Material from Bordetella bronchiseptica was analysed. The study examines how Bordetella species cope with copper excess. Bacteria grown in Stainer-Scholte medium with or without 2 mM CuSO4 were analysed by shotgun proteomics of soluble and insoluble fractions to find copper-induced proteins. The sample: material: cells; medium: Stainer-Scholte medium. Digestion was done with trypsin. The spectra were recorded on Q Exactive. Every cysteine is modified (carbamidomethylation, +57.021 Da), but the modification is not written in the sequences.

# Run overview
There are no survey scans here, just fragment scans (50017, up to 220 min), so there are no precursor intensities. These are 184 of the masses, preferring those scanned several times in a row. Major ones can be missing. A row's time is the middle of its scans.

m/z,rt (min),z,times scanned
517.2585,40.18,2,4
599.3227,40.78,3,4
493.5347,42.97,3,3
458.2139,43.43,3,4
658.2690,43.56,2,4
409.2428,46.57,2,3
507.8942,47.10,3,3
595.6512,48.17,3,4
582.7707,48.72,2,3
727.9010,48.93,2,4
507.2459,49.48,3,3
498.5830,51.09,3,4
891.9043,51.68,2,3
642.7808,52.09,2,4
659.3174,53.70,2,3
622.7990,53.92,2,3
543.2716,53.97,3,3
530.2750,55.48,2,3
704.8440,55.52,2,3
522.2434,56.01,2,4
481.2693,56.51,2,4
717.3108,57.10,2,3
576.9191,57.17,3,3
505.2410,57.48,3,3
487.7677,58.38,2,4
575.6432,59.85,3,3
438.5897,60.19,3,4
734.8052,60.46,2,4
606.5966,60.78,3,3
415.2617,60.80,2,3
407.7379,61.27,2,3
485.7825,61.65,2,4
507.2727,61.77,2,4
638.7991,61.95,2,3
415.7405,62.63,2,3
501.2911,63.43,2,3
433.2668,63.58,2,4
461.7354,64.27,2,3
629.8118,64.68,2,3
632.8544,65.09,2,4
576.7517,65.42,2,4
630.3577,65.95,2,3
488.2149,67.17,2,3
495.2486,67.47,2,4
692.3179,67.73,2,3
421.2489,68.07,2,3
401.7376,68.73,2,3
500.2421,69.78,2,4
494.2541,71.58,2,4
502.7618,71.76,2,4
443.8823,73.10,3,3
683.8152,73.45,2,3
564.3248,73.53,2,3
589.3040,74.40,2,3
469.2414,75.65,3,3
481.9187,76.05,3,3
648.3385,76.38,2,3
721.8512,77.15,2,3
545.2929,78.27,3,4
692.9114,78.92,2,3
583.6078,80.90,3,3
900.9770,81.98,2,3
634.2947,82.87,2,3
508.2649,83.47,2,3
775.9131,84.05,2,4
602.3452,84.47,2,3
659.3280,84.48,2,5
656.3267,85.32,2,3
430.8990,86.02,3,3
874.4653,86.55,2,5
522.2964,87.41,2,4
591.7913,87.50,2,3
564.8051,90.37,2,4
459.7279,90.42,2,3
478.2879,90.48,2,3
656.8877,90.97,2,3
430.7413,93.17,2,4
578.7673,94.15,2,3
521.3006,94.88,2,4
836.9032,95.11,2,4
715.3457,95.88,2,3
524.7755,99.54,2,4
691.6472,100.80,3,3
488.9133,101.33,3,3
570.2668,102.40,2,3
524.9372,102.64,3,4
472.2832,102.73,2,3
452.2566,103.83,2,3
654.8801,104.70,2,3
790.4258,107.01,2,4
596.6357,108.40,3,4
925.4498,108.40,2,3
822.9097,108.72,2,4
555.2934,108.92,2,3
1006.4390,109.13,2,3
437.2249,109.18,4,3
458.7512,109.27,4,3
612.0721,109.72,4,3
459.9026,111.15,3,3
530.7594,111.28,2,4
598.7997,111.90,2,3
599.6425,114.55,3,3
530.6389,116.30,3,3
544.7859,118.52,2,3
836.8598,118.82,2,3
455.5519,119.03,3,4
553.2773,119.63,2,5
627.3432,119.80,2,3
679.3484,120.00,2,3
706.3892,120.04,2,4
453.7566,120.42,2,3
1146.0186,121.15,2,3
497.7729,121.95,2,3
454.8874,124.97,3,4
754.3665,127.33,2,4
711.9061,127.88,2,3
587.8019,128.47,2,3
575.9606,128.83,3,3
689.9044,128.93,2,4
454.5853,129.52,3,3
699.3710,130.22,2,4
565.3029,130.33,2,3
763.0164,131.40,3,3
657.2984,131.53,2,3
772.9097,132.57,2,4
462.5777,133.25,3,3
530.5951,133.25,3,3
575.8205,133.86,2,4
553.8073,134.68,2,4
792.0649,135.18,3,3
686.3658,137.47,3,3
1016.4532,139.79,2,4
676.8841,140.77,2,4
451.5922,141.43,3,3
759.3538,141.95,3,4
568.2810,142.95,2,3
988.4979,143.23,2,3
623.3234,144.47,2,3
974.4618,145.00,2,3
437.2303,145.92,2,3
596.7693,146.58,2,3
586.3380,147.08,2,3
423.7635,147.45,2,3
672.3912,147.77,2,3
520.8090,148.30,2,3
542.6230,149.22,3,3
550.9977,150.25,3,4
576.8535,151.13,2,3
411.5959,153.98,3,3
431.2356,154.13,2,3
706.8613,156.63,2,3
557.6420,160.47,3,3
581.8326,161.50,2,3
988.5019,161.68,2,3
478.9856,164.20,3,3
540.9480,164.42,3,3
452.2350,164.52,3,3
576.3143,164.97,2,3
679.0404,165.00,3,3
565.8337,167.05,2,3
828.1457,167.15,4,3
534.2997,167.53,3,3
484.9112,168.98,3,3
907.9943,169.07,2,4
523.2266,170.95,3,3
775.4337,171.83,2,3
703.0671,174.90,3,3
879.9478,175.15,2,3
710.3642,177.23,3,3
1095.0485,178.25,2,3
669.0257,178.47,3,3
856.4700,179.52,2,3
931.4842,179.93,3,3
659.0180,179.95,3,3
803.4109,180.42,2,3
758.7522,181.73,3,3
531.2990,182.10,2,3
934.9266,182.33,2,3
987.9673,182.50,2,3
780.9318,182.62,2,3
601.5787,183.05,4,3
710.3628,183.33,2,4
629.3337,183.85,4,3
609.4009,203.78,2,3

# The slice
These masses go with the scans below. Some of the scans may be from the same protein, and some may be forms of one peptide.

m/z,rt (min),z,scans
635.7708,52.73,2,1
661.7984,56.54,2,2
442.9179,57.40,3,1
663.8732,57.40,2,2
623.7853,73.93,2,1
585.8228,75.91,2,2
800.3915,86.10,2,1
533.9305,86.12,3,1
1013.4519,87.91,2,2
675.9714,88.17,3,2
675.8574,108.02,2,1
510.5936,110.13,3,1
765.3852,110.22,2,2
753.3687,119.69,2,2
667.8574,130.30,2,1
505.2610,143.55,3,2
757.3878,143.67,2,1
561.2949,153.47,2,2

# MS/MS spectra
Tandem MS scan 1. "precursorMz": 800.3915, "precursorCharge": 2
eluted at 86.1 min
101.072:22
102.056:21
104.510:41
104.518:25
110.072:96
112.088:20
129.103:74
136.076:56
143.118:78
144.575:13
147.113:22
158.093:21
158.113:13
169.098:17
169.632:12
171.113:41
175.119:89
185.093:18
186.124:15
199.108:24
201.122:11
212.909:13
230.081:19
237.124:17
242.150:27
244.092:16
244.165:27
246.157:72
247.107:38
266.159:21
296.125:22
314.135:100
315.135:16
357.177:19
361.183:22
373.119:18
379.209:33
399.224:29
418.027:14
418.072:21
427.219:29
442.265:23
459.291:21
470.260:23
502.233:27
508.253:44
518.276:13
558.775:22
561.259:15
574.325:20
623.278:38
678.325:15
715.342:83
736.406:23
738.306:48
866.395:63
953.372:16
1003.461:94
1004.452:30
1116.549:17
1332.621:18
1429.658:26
Peptide: GIPTDIHKDDEFGR
Certainty: almost certain
Protein: DNA gyrase subunit B (gyrB, A0ABR4RHH0)
Peak identities:
102.056: E immonium
110.072: H immonium
112.088: R-NH3 immonium
143.118: a2
158.093: y1-NH3
171.113: b2
175.119: y1
199.108: internal PT
266.159: internal HK
296.125: internal PTD-H2O
314.135: internal PTD
379.209: y3
427.219: internal IPTD
502.233: y8++
508.253: y4
558.775: y9++
623.278: y5
715.342: y12++
738.306: y6
866.395: y7
1003.461: y8
1116.549: y9
1332.621: y11

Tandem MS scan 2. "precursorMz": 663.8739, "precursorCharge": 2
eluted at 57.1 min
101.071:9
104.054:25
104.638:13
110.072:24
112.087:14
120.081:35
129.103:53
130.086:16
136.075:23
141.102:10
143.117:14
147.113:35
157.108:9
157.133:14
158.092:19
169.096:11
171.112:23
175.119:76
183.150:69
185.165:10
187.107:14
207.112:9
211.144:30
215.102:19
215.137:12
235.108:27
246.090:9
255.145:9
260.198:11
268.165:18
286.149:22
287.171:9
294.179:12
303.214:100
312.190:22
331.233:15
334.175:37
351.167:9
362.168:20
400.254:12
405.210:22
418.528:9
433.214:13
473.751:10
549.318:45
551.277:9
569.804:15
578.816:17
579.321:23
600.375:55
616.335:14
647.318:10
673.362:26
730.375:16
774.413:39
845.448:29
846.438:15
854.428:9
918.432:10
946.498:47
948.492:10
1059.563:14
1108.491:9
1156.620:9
Peptide: VAPLTATGPTDKR
Certainty: almost certain
Protein: DNA gyrase subunit B (gyrB, A0ABR4RHH0)
Peak identities:
112.087: R-NH3 immonium
143.117: a2
157.108: y1-H2O
158.092: y1-NH3
171.112: b2
175.119: y1
268.165: b3
294.179: internal PLT-H2O
303.214: y2
312.190: internal PLT
473.751: y9++
569.804: y11-H2O++
578.816: y11++
579.321: y11++ isotope
616.335: y5
673.362: y6
774.413: y7
845.448: y8
946.498: y9
1059.563: y10
1156.620: y11

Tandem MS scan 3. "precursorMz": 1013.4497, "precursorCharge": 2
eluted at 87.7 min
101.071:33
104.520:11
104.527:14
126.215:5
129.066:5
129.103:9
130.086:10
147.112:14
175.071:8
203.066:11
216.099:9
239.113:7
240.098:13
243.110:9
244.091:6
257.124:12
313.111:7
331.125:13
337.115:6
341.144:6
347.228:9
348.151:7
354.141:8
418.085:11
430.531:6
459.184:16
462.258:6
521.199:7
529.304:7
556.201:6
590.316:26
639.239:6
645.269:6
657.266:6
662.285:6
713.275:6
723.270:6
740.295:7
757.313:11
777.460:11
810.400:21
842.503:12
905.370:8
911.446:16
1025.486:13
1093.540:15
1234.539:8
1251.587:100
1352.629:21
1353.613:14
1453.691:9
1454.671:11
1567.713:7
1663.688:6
Peptide: SDQQNTTPENTGYGADSIK
Certainty: almost certain
Protein: DNA gyrase subunit B (gyrB, A0ABR4RHH0)
Peak identities:
101.071: Q immonium
129.066: internal GA
129.103: y1-H2O
130.086: y1-NH3
147.112: y1
175.071: a2
203.066: b2
216.099: internal NT
243.110: internal QN
244.091: internal DQ
257.124: internal QQ
313.111: b3-H2O
331.125: b3
341.144: internal PEN
347.228: y3
459.184: b4
462.258: y4
556.201: b5-NH3
590.316: y6
757.313: b7-H2O
810.400: y8
911.446: y9
1025.486: y10
1251.587: y12
1352.629: y13
1453.691: y14
1567.713: y15

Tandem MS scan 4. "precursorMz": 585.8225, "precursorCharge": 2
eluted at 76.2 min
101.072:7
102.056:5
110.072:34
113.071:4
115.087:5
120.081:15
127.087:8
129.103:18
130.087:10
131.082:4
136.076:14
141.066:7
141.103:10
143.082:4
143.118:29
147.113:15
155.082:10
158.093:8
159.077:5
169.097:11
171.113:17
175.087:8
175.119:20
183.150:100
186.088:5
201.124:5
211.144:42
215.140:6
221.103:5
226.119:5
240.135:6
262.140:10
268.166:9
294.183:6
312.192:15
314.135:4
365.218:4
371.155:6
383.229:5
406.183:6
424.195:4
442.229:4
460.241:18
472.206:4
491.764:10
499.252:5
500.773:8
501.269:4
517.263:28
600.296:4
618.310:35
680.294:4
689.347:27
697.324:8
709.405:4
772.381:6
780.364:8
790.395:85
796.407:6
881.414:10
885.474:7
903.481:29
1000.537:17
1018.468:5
Compared with scan 2, this peptide measures about 156.10 Da lighter. The peaks in common include that scan's b2 and b3. Moved by the same mass: that scan's y2 to 147.113 (y1 here), y5 to 460.241 (y4 here), y6 to 517.263 (y5 here), y7 to 618.310 (y6 here), y8 to 689.347 (y7 here).
Peptide: VAPLTATGPTDK
Certainty: almost certain
Protein: DNA gyrase subunit B (gyrB, A0ABR4RHH0)
Peak identities:
127.087: internal GP-CO
129.103: y1-H2O
130.087: y1-NH3
131.082: internal TG-CO
141.066: internal TG-H2O
141.103: internal AP-CO
143.118: a2
147.113: y1
155.082: internal GP
159.077: internal TG
169.097: internal AP
171.113: b2
183.150: internal PL-CO
211.144: internal PL
215.140: internal LT
262.140: y2
268.166: b3
294.183: internal PLT-H2O
312.192: internal PLT
314.135: internal PTD
371.155: internal GPTD
383.229: internal APLT
442.229: y4-H2O
460.241: y4
491.764: y10-H2O++
499.252: y5-H2O
500.773: y10++
517.263: y5
600.296: y6-H2O
618.310: y6
689.347: y7
772.381: y8-H2O
790.395: y8
885.474: y9-H2O
903.481: y9
1000.537: y10

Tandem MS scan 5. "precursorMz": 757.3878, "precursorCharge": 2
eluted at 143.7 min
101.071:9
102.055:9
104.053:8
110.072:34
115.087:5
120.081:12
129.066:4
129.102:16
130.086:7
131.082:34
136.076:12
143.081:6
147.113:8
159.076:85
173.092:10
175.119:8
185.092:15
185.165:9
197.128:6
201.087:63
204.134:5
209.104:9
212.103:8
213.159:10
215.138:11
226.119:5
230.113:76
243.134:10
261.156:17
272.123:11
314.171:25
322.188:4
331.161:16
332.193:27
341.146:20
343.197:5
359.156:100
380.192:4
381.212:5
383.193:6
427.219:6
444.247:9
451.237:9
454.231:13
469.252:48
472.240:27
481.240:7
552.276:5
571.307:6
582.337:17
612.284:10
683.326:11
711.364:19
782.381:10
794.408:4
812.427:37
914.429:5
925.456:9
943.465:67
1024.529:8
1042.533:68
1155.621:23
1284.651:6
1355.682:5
Peptide: SAAEIVMTELHAGGK
Certainty: almost certain
Protein: DNA gyrase subunit B (gyrB, A0ABR4RHH0)
Peak identities:
101.071: internal AG-CO
102.055: E immonium
104.053: M immonium
110.072: H immonium
115.087: internal AA-CO
129.066: internal AG
129.102: y1-H2O
130.086: y1-NH3
131.082: a2
143.081: internal AA
147.113: y1
159.076: b2
173.092: internal AE-CO
185.165: internal IV-CO
201.087: internal AE
204.134: y2
209.104: internal HA
212.103: b3-H2O
213.159: internal IV
215.138: internal EI-CO
230.113: b3
243.134: internal EI
261.156: y3
272.123: internal AAE
314.171: internal AEI
322.188: internal LHA
331.161: a4
332.193: y4
341.146: b4-H2O
359.156: b4
380.192: internal ELH
444.247: a5
454.231: b5-H2O
469.252: y5
472.240: b5
481.240: internal TELH
571.307: b6
582.337: y6
794.408: y8-H2O
812.427: y8
914.429: b9-H2O
925.456: y9-H2O
943.465: y9
1024.529: y10-H2O
1042.533: y10
1155.621: y11
1284.651: y12
1355.682: y13

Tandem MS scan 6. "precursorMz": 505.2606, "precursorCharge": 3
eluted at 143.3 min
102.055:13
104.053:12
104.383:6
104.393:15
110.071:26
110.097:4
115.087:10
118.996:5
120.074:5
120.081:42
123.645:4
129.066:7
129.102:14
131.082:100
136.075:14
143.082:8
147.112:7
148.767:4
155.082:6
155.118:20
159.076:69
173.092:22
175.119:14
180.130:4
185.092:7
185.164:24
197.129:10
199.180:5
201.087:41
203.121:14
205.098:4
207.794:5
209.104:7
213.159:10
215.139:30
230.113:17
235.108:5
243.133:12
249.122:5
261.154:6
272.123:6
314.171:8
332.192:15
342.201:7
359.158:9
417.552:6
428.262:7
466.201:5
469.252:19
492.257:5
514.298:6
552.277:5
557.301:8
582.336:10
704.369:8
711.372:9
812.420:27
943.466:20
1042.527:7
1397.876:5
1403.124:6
Same neutral mass as scan 5, at another charge and at about the same time. Shared peaks include scan 5's y1, y3, y4, y5, y6, y8, y9 and y10.
Peptide: SAAEIVMTELHAGGK
Certainty: almost certain
Protein: DNA gyrase subunit B (gyrB, A0ABR4RHH0)
Peak identities:
102.055: E immonium
104.053: M immonium
110.071: H immonium
115.087: internal AA-CO
129.066: internal AG
129.102: y1-H2O
131.082: y3++
143.082: internal AA
147.112: y1
159.076: b2
173.092: internal AE-CO
185.164: internal IV-CO
201.087: internal AE
209.104: internal HA
213.159: internal IV
215.139: internal EI-CO
230.113: b3
243.133: internal EI
261.154: y3
272.123: internal AAE
314.171: internal AEI
332.192: y4
342.201: internal EIV
359.158: b4
469.252: y5
582.336: y6
711.372: y7
812.420: y8
943.466: y9
1042.527: y10

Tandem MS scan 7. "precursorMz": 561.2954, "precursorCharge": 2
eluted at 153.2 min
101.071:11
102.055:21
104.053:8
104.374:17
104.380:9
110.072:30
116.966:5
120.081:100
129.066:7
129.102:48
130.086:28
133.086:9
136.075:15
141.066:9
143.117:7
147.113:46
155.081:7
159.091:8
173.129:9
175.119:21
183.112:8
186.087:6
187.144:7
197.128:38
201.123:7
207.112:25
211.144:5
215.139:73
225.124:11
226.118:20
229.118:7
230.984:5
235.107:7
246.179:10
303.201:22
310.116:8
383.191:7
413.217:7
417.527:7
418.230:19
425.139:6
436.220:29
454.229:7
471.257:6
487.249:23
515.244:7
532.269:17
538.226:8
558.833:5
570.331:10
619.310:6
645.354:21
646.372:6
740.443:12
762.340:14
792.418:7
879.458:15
Peptide: ELSFLNN[Deamidated]GVK
Certainty: almost certain
Protein: DNA gyrase subunit B (gyrB, A0ABR4RHH0)
Peak identities:
102.055: a1
120.081: F immonium
129.102: y1-H2O
130.086: y1-NH3
147.113: y1
173.129: internal LS-CO
183.112: internal LS-H2O
201.123: internal LS
207.112: internal SF-CO
215.139: a2
225.124: b2-H2O
235.107: internal SF
246.179: y2
303.201: y3
418.230: y4
515.244: y5-NH3
532.269: y5
645.354: y6
792.418: y7
879.458: y8

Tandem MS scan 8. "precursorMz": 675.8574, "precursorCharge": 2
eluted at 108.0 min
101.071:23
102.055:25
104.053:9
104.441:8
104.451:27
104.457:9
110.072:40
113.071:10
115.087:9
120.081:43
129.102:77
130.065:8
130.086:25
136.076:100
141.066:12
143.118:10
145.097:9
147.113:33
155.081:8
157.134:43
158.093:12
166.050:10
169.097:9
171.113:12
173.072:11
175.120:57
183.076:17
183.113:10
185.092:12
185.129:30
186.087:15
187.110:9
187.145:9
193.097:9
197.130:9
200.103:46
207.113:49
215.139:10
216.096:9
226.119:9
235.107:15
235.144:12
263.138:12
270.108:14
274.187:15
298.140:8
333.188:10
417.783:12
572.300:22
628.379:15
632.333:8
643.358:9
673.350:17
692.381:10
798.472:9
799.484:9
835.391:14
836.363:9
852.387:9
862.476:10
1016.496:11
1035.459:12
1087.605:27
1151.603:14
Peptide: AQSTTGIVM[Oxidation]LTGR
Certainty: highly likely
Protein: Transcriptional regulatory protein, C-terminal domain protein (L490_1912, A0ABR4RCT6)
Peak identities:
101.071: Q immonium
104.053: M immonium
158.093: y1-NH3
175.120: y1
183.076: b2-NH3
200.103: b2
270.108: b3-NH3
333.188: y3
628.379: y6-CH4SO
692.381: y6
862.476: y8
1087.605: y11-CH4SO
1151.603: y11

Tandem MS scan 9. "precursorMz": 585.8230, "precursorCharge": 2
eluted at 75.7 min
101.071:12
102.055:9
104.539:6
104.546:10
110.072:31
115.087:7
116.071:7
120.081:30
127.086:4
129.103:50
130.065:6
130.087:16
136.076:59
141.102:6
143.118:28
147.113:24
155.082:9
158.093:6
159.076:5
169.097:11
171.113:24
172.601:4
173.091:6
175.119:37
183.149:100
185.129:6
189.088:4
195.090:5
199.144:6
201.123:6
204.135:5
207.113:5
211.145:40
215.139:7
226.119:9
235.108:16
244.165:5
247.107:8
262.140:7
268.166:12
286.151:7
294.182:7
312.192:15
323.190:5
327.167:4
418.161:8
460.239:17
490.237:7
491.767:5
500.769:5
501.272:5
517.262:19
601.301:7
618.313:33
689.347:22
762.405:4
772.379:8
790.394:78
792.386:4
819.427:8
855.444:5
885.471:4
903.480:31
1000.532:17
Same precursor as scan 4. Shared peaks include that scan's y4, y5, y6, y7, y8, y9, y10 and y10++.
Peptide: VAPLTATGPTDK
Certainty: almost certain
Protein: DNA gyrase subunit B (gyrB, A0ABR4RHH0)
Peak identities:
129.103: y1-H2O
130.087: y1-NH3
143.118: a2
147.113: y1
171.113: b2
262.140: y2
268.166: b3
294.182: internal PLT-H2O
312.192: internal PLT
327.167: internal ATGP
460.239: y4
491.767: y10-H2O++
500.769: y10++
501.272: y10++ isotope
517.262: y5
618.313: y6
689.347: y7
772.379: y8-H2O
790.394: y8
885.471: y9-H2O
903.480: y9
1000.532: y10

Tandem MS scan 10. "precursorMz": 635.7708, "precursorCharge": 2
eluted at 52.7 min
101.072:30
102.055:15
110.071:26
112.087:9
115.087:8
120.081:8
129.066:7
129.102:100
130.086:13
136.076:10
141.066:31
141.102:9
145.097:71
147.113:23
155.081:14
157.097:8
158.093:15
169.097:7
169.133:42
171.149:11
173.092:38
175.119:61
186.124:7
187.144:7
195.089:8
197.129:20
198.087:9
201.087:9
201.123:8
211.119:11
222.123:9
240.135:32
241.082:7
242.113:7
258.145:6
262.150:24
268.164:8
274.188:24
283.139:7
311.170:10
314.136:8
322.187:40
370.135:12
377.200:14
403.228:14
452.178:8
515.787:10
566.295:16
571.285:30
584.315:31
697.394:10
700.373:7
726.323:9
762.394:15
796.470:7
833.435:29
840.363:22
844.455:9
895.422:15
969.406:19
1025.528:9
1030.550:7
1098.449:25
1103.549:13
Peptide: TAEENCYEVR
Certainty: almost certain
Protein: Ring hydroxylating beta subunit (L490_0272, A0ABR4R9H1)
Peak identities:
102.055: E immonium
112.087: R-NH3 immonium
136.076: Y immonium
145.097: a2
155.081: b2-H2O
158.093: y1-NH3
173.092: b2
175.119: y1
274.188: y2
403.228: y3
566.295: y4
726.323: y5
840.363: y6
969.406: y7
1098.449: y8

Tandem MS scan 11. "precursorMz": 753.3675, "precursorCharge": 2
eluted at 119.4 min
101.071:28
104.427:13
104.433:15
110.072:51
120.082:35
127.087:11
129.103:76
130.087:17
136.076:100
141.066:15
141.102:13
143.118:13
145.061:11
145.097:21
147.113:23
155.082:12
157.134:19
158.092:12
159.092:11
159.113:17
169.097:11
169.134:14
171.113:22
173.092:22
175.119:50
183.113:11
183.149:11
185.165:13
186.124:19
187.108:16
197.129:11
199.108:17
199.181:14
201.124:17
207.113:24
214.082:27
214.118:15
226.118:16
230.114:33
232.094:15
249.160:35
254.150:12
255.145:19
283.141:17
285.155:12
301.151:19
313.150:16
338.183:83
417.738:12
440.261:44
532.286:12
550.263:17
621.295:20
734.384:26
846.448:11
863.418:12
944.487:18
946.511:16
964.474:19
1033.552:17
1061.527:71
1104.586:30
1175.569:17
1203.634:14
Peptide: SGSVNPTEIAPDYR
Certainty: almost certain
Protein: Peptidoglycan D,D-transpeptidase MrdA (mrdA, A0ABR4RLM9)
Peak identities:
136.076: Y immonium
145.061: b2
158.092: y1-NH3
175.119: y1
214.082: b3-H2O
232.094: b3
313.150: b4-H2O
338.183: y2
550.263: y4
621.295: y5
734.384: y6
863.418: y7
964.474: y8
1061.527: y9
1175.569: y10
Likely interfering peptide: TAGAVASVSVQPYPR [z=2] - b2 173.092, b3 230.114, b4 301.151, y4 532.286, y7 846.448

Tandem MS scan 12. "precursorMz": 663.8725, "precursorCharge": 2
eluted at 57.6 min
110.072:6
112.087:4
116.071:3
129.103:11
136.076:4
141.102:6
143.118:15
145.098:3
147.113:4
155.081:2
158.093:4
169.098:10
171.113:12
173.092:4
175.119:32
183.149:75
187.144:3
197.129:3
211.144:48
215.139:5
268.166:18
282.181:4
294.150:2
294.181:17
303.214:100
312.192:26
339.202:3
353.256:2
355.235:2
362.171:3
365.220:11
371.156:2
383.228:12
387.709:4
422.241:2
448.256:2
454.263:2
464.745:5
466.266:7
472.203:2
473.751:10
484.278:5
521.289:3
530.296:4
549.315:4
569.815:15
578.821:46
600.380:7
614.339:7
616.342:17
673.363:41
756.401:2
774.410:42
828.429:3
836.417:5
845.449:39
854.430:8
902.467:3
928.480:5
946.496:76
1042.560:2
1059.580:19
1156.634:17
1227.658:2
The same precursor as scan 2. Recurring here: scan 2's y6, y7, y8, y9, y9++, y10, y11 and y11++.
Peptide: VAPLTATGPTDKR
Certainty: almost certain
Protein: DNA gyrase subunit B (gyrB, A0ABR4RHH0)
Peak identities:
112.087: R-NH3 immonium
141.102: internal AP-CO
143.118: a2
145.098: internal TA-CO
155.081: internal GP
158.093: y1-NH3
169.098: internal AP
171.113: b2
173.092: internal TA
175.119: y1
183.149: internal PL-CO
187.144: internal LT-CO
197.129: internal LT-H2O
211.144: internal PL
215.139: internal LT
268.166: b3
282.181: internal APL
294.181: internal PLT-H2O
303.214: y2
312.192: internal PLT
371.156: internal GPTD
383.228: internal APLT
387.709: y7++
464.745: y9-H2O++
473.751: y9++
484.278: internal PLTAT
521.289: y10-H2O++
530.296: y10++
569.815: y11-H2O++
578.821: y11++
614.339: y12++
616.342: y5
673.363: y6
756.401: y7-H2O
774.410: y7
828.429: y8-NH3
845.449: y8
928.480: y9-H2O
946.496: y9
1042.560: y10-NH3
1059.580: y10
1156.634: y11

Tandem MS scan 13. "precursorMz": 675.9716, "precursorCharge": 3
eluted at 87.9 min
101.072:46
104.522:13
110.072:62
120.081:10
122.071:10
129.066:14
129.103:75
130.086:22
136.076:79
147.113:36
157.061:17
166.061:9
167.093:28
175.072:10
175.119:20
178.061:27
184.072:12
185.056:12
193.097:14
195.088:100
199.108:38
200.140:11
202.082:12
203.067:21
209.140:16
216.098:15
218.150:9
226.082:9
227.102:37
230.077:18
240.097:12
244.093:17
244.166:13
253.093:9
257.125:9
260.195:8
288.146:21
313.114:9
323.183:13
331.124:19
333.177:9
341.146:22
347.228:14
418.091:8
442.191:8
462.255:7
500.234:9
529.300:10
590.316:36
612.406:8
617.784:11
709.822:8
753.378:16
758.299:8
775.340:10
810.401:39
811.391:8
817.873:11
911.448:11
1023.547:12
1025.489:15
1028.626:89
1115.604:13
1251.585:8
Same neutral mass as scan 3, at another charge and at about the same time. The peaks in common include that scan's y1, y3, y4, y6, y8, y9, y10 and y12.
Peptide: SDQQNTTPENTGYGADSIK
Certainty: almost certain
Protein: DNA gyrase subunit B (gyrB, A0ABR4RHH0)
Peak identities:
101.072: Q immonium
129.103: y1-H2O
130.086: y1-NH3
136.076: Y immonium
147.113: y1
175.072: a2
185.056: b2-H2O
203.067: b2
244.093: internal GAD
260.195: y2
313.114: b3-H2O
331.124: b3
341.146: internal PEN
347.228: y3
442.191: internal TPEN
462.255: y4
590.316: y6
617.784: y12-NH3++
753.378: y7
758.299: b7-NH3
810.401: y8
911.448: y9
1025.489: y10
1251.585: y12

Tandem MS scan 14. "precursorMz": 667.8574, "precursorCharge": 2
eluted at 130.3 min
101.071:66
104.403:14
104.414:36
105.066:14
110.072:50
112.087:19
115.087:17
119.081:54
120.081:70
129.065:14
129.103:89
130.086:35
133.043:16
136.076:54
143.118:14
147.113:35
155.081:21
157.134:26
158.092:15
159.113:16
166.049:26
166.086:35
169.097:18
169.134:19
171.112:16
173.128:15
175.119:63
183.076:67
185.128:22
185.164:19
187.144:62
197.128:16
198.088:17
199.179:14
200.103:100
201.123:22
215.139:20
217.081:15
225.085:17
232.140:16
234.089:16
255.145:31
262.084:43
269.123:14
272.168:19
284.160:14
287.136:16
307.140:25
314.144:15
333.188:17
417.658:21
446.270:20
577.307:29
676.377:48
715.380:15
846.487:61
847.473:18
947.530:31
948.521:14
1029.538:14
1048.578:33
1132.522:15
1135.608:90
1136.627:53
Relative to scan 8, the neutral mass is about 16.00 Da lighter. The peaks in common include that scan's b2, y1 and y3. Shifted by that mass: that scan's y6 to 676.377, y8 to 846.487, y11 to 1135.608.
Peptide: AQSTTGIVMLTGR
Certainty: almost certain
Protein: Transcriptional regulatory protein, C-terminal domain protein (L490_1912, A0ABR4RCT6)
Peak identities:
101.071: Q immonium
112.087: R-NH3 immonium
158.092: y1-NH3
175.119: y1
183.076: b2-NH3
200.103: b2
232.140: y2
269.123: b3-H2O
287.136: b3
333.188: y3
446.270: y4
577.307: y5
676.377: y6
846.487: y8
947.530: y9
1048.578: y10
1135.608: y11

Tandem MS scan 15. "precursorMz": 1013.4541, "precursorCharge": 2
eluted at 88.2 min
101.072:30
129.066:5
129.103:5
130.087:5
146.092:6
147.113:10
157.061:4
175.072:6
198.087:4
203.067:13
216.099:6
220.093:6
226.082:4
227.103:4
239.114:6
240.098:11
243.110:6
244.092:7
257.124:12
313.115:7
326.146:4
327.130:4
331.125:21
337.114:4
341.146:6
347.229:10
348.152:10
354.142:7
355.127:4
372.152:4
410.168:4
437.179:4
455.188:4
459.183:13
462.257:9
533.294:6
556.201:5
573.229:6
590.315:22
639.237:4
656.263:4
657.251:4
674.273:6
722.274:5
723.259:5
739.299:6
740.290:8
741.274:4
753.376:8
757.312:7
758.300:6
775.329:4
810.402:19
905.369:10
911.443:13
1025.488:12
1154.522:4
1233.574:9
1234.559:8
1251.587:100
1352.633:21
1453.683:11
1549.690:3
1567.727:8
Same neutral mass as scan 13, in a different charge state and at about the same time. The peaks in common include that scan's y3, y4, y6, y7, y8, y9, y10 and y12.
Peptide: SDQQNTTPENTGYGADSIK
Certainty: almost certain
Protein: DNA gyrase subunit B (gyrB, A0ABR4RHH0)
Peak identities:
101.072: Q immonium
129.066: internal GA
129.103: y1-H2O
130.087: y1-NH3
147.113: y1
175.072: a2
198.087: internal NT-H2O
203.067: b2
216.099: internal NT
227.103: internal PE
243.110: internal QN
244.092: internal DQ
257.124: internal QQ
313.115: b3-H2O
331.125: b3
341.146: internal PEN
347.229: y3
372.152: internal DQQ
459.183: b4
462.257: y4
533.294: y5
556.201: b5-NH3
573.229: b5
590.315: y6
656.263: b6-H2O
657.251: b6-NH3
674.273: b6
753.376: y7
757.312: b7-H2O
758.300: b7-NH3
775.329: b7
810.402: y8
911.443: y9
1025.488: y10
1233.574: y12-H2O
1234.559: y12-NH3
1251.587: y12
1352.633: y13
1453.683: y14
1567.727: y15

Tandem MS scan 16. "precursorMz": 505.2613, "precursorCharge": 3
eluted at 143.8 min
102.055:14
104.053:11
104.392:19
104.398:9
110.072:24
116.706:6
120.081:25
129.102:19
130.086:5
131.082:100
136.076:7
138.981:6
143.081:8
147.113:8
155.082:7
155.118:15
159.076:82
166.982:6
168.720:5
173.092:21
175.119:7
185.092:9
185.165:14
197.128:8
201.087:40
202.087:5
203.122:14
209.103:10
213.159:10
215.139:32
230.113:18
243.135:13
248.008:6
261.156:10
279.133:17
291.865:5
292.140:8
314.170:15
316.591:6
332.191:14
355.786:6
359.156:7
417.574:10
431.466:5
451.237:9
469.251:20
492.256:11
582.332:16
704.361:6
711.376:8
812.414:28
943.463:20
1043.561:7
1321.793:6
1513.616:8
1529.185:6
Same neutral mass as scan 5, at another charge and at about the same time. Shared peaks include that scan's b4, y1, y3, y4, y5, y6, y8 and y9.
Peptide: SAAEIVMTELHAGGK
Certainty: almost certain
Protein: DNA gyrase subunit B (gyrB, A0ABR4RHH0)
Peak identities:
102.055: E immonium
104.053: M immonium
110.072: H immonium
129.102: y1-H2O
130.086: y1-NH3
131.082: y3++
143.081: internal AA
147.113: y1
159.076: b2
173.092: internal AE-CO
185.165: internal IV-CO
201.087: internal AE
209.103: internal HA
213.159: internal IV
215.139: internal EI-CO
230.113: b3
243.135: internal EI
261.156: y3
314.170: internal AEI
332.191: y4
359.156: b4
469.251: y5
582.332: y6
711.376: y7
812.414: y8
943.463: y9

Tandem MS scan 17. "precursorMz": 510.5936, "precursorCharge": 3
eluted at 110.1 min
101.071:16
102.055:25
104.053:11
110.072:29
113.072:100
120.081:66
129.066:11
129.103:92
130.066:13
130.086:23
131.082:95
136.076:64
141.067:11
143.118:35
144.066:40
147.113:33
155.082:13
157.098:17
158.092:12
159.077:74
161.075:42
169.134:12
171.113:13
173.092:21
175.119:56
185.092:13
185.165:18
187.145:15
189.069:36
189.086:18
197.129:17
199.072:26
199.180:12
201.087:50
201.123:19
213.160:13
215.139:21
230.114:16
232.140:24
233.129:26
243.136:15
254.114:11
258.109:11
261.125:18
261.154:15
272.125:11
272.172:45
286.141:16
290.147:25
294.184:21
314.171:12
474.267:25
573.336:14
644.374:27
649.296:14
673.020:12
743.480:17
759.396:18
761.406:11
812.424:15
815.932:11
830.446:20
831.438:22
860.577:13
Against scan 16, this peptide measures about 16.00 Da heavier. Recurring here: that scan's b2, b3, y1, y3, y3++ and y8.
Peptide: SAAEIVM[Oxidation]TELHAGGK
Certainty: highly likely
Protein: DNA gyrase subunit B (gyrB, A0ABR4RHH0)
Peak identities:
102.055: E immonium
104.053: M immonium
110.072: H immonium
129.103: y1-H2O
130.086: y1-NH3
131.082: y3++
141.067: b2-H2O
147.113: y1
159.077: b2
230.114: b3
261.154: y3
812.424: y8
Likely interfering peptide: GMADAVLEGR [z=2] - y1 175.119, b2 189.069, y2 232.140, y4 474.267, y5 573.336, y6 644.374, y7 759.396

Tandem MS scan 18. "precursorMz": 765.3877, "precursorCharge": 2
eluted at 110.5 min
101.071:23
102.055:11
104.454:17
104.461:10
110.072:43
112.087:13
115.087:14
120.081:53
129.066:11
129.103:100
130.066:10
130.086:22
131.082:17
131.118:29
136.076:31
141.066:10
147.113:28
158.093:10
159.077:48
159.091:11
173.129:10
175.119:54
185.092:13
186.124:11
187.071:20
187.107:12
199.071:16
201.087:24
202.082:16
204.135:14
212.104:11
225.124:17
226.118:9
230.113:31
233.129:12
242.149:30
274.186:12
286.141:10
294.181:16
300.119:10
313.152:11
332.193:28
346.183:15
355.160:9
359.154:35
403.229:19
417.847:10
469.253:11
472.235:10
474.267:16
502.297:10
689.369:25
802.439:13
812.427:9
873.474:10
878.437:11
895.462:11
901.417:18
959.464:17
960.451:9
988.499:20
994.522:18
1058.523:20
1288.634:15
The same neutral mass as scan 17, at another charge and at about the same time. The peaks in common include that scan's b2, b3, y1 and y8.
Peptide: SAAEIVM[Oxidation]TELHAGGK
Certainty: almost certain
Protein: DNA gyrase subunit B (gyrB, A0ABR4RHH0)
Peak identities:
102.055: E immonium
110.072: H immonium
129.103: y1-H2O
130.086: y1-NH3
131.082: a2
141.066: b2-H2O
147.113: y1
159.077: b2
186.124: y2-H2O
187.107: y2-NH3
204.135: y2
212.104: b3-H2O
230.113: b3
332.193: y4
359.154: b4
469.253: y5
472.235: b5
812.427: y8
895.462: y9-CH4SO
959.464: y9
1058.523: y10
Likely interfering peptide: LQSNVDALSQAAGAGK [z=2] - b2 242.149, y5 403.229, y6 474.267, y9 802.439, y10 873.474

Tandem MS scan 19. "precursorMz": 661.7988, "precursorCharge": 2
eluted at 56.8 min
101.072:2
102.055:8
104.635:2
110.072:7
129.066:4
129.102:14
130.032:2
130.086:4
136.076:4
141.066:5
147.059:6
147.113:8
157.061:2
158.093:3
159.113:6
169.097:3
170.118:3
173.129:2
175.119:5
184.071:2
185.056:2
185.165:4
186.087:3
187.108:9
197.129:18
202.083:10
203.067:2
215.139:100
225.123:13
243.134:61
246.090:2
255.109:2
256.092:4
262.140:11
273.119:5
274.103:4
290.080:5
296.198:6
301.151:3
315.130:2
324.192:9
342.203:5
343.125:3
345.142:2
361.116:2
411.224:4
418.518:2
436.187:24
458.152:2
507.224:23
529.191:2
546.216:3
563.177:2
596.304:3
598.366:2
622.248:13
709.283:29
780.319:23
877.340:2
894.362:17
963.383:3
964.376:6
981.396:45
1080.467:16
Peptide: no confident match

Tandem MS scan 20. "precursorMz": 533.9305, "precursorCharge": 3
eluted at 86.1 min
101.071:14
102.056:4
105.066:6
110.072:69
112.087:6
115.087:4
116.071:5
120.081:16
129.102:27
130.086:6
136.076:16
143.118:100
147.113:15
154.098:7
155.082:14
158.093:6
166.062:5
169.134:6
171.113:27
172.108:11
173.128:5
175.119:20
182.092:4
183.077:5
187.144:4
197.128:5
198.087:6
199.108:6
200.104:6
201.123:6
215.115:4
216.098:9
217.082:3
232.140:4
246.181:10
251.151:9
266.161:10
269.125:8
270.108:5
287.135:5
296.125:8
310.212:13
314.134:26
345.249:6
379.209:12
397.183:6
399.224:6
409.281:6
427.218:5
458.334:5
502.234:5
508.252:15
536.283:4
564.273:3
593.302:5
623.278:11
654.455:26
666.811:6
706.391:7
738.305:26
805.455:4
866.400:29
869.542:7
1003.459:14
The same neutral mass as scan 1, in a different charge state and at about the same time. Shared peaks include scan 1's y1, y3, y4, y5, y6, y7, y8 and y8++.
Peptide: GIPTDIHKDDEFGR
Certainty: almost certain
Protein: DNA gyrase subunit B (gyrB, A0ABR4RHH0)
Peak identities:
102.056: E immonium
110.072: H immonium
112.087: R-NH3 immonium
120.081: F immonium
143.118: a2
158.093: y1-NH3
171.113: b2
175.119: y1
199.108: internal PT
215.115: y2-NH3
217.082: internal TD
232.140: y2
251.151: internal IH
266.161: internal HK
296.125: internal PTD-H2O
314.134: internal PTD
379.209: y3
427.218: internal IPTD
502.234: y8++
508.252: y4
623.278: y5
666.811: y11++
738.305: y6
866.400: y7
1003.459: y8
Likely interfering peptide: QASQPVLVVK [z=2] - y1 147.113, b2 200.104, y2 246.181, b3 287.135, y3 345.249, y4 458.334, y6 654.455, y8 869.542

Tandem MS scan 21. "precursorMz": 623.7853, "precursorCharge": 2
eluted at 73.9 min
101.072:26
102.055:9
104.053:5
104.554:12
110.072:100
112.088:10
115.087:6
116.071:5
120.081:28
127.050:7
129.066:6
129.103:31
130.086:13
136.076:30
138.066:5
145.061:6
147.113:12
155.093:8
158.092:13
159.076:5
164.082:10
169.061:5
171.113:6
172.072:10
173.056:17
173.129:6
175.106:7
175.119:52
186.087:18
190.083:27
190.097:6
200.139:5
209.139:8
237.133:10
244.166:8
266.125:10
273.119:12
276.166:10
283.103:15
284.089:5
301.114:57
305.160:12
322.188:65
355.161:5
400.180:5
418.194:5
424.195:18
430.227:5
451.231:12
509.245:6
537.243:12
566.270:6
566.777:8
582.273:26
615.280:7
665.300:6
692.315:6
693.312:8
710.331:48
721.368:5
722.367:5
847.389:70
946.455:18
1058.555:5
Peptide: N[Deamidated]GQVHQMEFR
Certainty: almost certain
Protein: DNA gyrase subunit B (gyrB, A0ABR4RHH0)
Peak identities:
101.072: Q immonium
102.055: E immonium
104.053: M immonium
110.072: H immonium
112.088: R-NH3 immonium
120.081: F immonium
145.061: a2
158.092: y1-NH3
173.056: b2
175.119: y1
186.087: internal GQ
209.139: internal VH-CO
237.133: internal VH
266.125: internal HQ
273.119: a3
283.103: b3-H2O
284.089: b3-NH3
301.114: b3
305.160: y2-NH3
322.188: y2
400.180: b4
424.195: y6++
451.231: y3
509.245: a5
537.243: b5
566.270: y9++
582.273: y4
615.280: precursor-NH3++
665.300: b6
692.315: y5-H2O
693.312: y5-NH3
710.331: y5
847.389: y6
946.455: y7

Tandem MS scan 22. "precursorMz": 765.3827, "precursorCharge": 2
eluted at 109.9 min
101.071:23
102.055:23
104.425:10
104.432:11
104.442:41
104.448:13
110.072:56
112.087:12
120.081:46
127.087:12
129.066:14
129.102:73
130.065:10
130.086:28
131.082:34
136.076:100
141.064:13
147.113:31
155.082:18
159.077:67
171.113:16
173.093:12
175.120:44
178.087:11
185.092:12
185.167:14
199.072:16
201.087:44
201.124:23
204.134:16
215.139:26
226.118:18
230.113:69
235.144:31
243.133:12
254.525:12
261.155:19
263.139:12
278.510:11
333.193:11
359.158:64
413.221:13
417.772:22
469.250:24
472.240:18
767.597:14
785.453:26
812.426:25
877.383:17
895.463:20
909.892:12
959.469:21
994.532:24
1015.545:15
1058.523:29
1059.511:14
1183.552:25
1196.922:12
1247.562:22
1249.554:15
Same neutral mass as scan 17, at another charge and at about the same time. Shared peaks include scan 17's b2, b3, y1, y3 and y8.
Peptide: SAAEIVM[Oxidation]TELHAGGK
Certainty: almost certain
Protein: DNA gyrase subunit B (gyrB, A0ABR4RHH0)
Peak identities:
102.055: E immonium
110.072: H immonium
129.102: y1-H2O
130.086: y1-NH3
131.082: a2
141.064: b2-H2O
147.113: y1
159.077: b2
204.134: y2
230.113: b3
261.155: y3
359.158: b4
469.250: y5
472.240: b5
812.426: y8
895.463: y9-CH4SO
959.469: y9
994.532: y10-CH4SO
1058.523: y10

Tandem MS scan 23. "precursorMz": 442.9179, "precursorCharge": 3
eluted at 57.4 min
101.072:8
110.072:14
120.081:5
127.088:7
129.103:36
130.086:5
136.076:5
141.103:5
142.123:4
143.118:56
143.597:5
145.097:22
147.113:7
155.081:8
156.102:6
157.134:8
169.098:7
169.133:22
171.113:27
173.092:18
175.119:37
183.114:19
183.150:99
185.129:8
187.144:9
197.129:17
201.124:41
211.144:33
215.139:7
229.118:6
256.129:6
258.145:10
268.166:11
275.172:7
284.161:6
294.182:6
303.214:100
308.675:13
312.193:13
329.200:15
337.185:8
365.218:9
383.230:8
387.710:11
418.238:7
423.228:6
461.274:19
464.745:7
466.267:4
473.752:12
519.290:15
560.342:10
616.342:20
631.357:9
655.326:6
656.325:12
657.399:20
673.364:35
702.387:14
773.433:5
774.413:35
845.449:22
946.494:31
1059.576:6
The same neutral mass as scan 2, in a different charge state and at about the same time. Recurring here: that scan's y2, y5, y6, y7, y8, y9, y9++ and y10.
Peptide: VAPLTATGPTDKR
Certainty: almost certain
Protein: DNA gyrase subunit B (gyrB, A0ABR4RHH0)
Peak identities:
127.088: internal GP-CO
141.103: internal AP-CO
143.118: a2
143.597: y2-NH3++
145.097: internal TA-CO
155.081: internal GP
169.098: internal AP
171.113: b2
173.092: internal TA
175.119: y1
183.150: internal PL-CO
187.144: internal LT-CO
197.129: internal LT-H2O
211.144: internal PL
215.139: internal LT
256.129: internal TGP
268.166: b3
294.182: internal PLT-H2O
303.214: y2
308.675: y5++
312.193: internal PLT
337.185: y6++
383.230: internal APLT
387.710: y7++
418.238: y3
423.228: y8++
464.745: y9-H2O++
473.752: y9++
519.290: y4
616.342: y5
673.364: y6
774.413: y7
845.449: y8
946.494: y9
1059.576: y10

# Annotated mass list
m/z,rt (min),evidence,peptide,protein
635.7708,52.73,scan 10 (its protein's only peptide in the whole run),TAEENCYEVR,Ring hydroxylating beta subunit (A0ABR4R9H1) (rests on one peptide)
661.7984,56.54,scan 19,unlabelled,-
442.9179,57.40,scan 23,VAPLTATGPTDKR,gyrB
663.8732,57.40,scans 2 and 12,VAPLTATGPTDKR,gyrB
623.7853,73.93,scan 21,N[Deamidated]GQVHQMEFR,gyrB
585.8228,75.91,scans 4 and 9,VAPLTATGPTDK,gyrB
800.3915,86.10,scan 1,GIPTDIHKDDEFGR,gyrB
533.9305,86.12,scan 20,GIPTDIHKDDEFGR,gyrB
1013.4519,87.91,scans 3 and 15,SDQQNTTPENTGYGADSIK,gyrB
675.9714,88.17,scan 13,SDQQNTTPENTGYGADSIK,gyrB
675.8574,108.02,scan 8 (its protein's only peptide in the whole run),AQSTTGIVM[Oxidation]LTGR,"Transcriptional regulatory protein, C-terminal domain protein (A0ABR4RCT6) (rests on one peptide)"
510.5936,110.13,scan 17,SAAEIVM[Oxidation]TELHAGGK,gyrB
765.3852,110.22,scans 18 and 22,SAAEIVM[Oxidation]TELHAGGK,gyrB
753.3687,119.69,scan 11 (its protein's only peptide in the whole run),SGSVNPTEIAPDYR,mrdA (rests on one peptide)
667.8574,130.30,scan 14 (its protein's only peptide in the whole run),AQSTTGIVMLTGR,"Transcriptional regulatory protein, C-terminal domain protein (A0ABR4RCT6) (rests on one peptide)"
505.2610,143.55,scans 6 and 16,SAAEIVMTELHAGGK,gyrB
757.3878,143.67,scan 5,SAAEIVMTELHAGGK,gyrB
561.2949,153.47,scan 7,ELSFLNN[Deamidated]GVK,gyrB

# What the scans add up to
- Scans 1, 2, 3, 4, 5, 6, 7, 9, 12, 13, 15, 16, 17, 18, 20, 21, 22 and 23: 7 peptides of DNA gyrase subunit B (gyrB, A0ABR4RHH0). These scans cover residues 2-20, 86-114, 148-157, 162-174 and 203-212 of its 817 residues.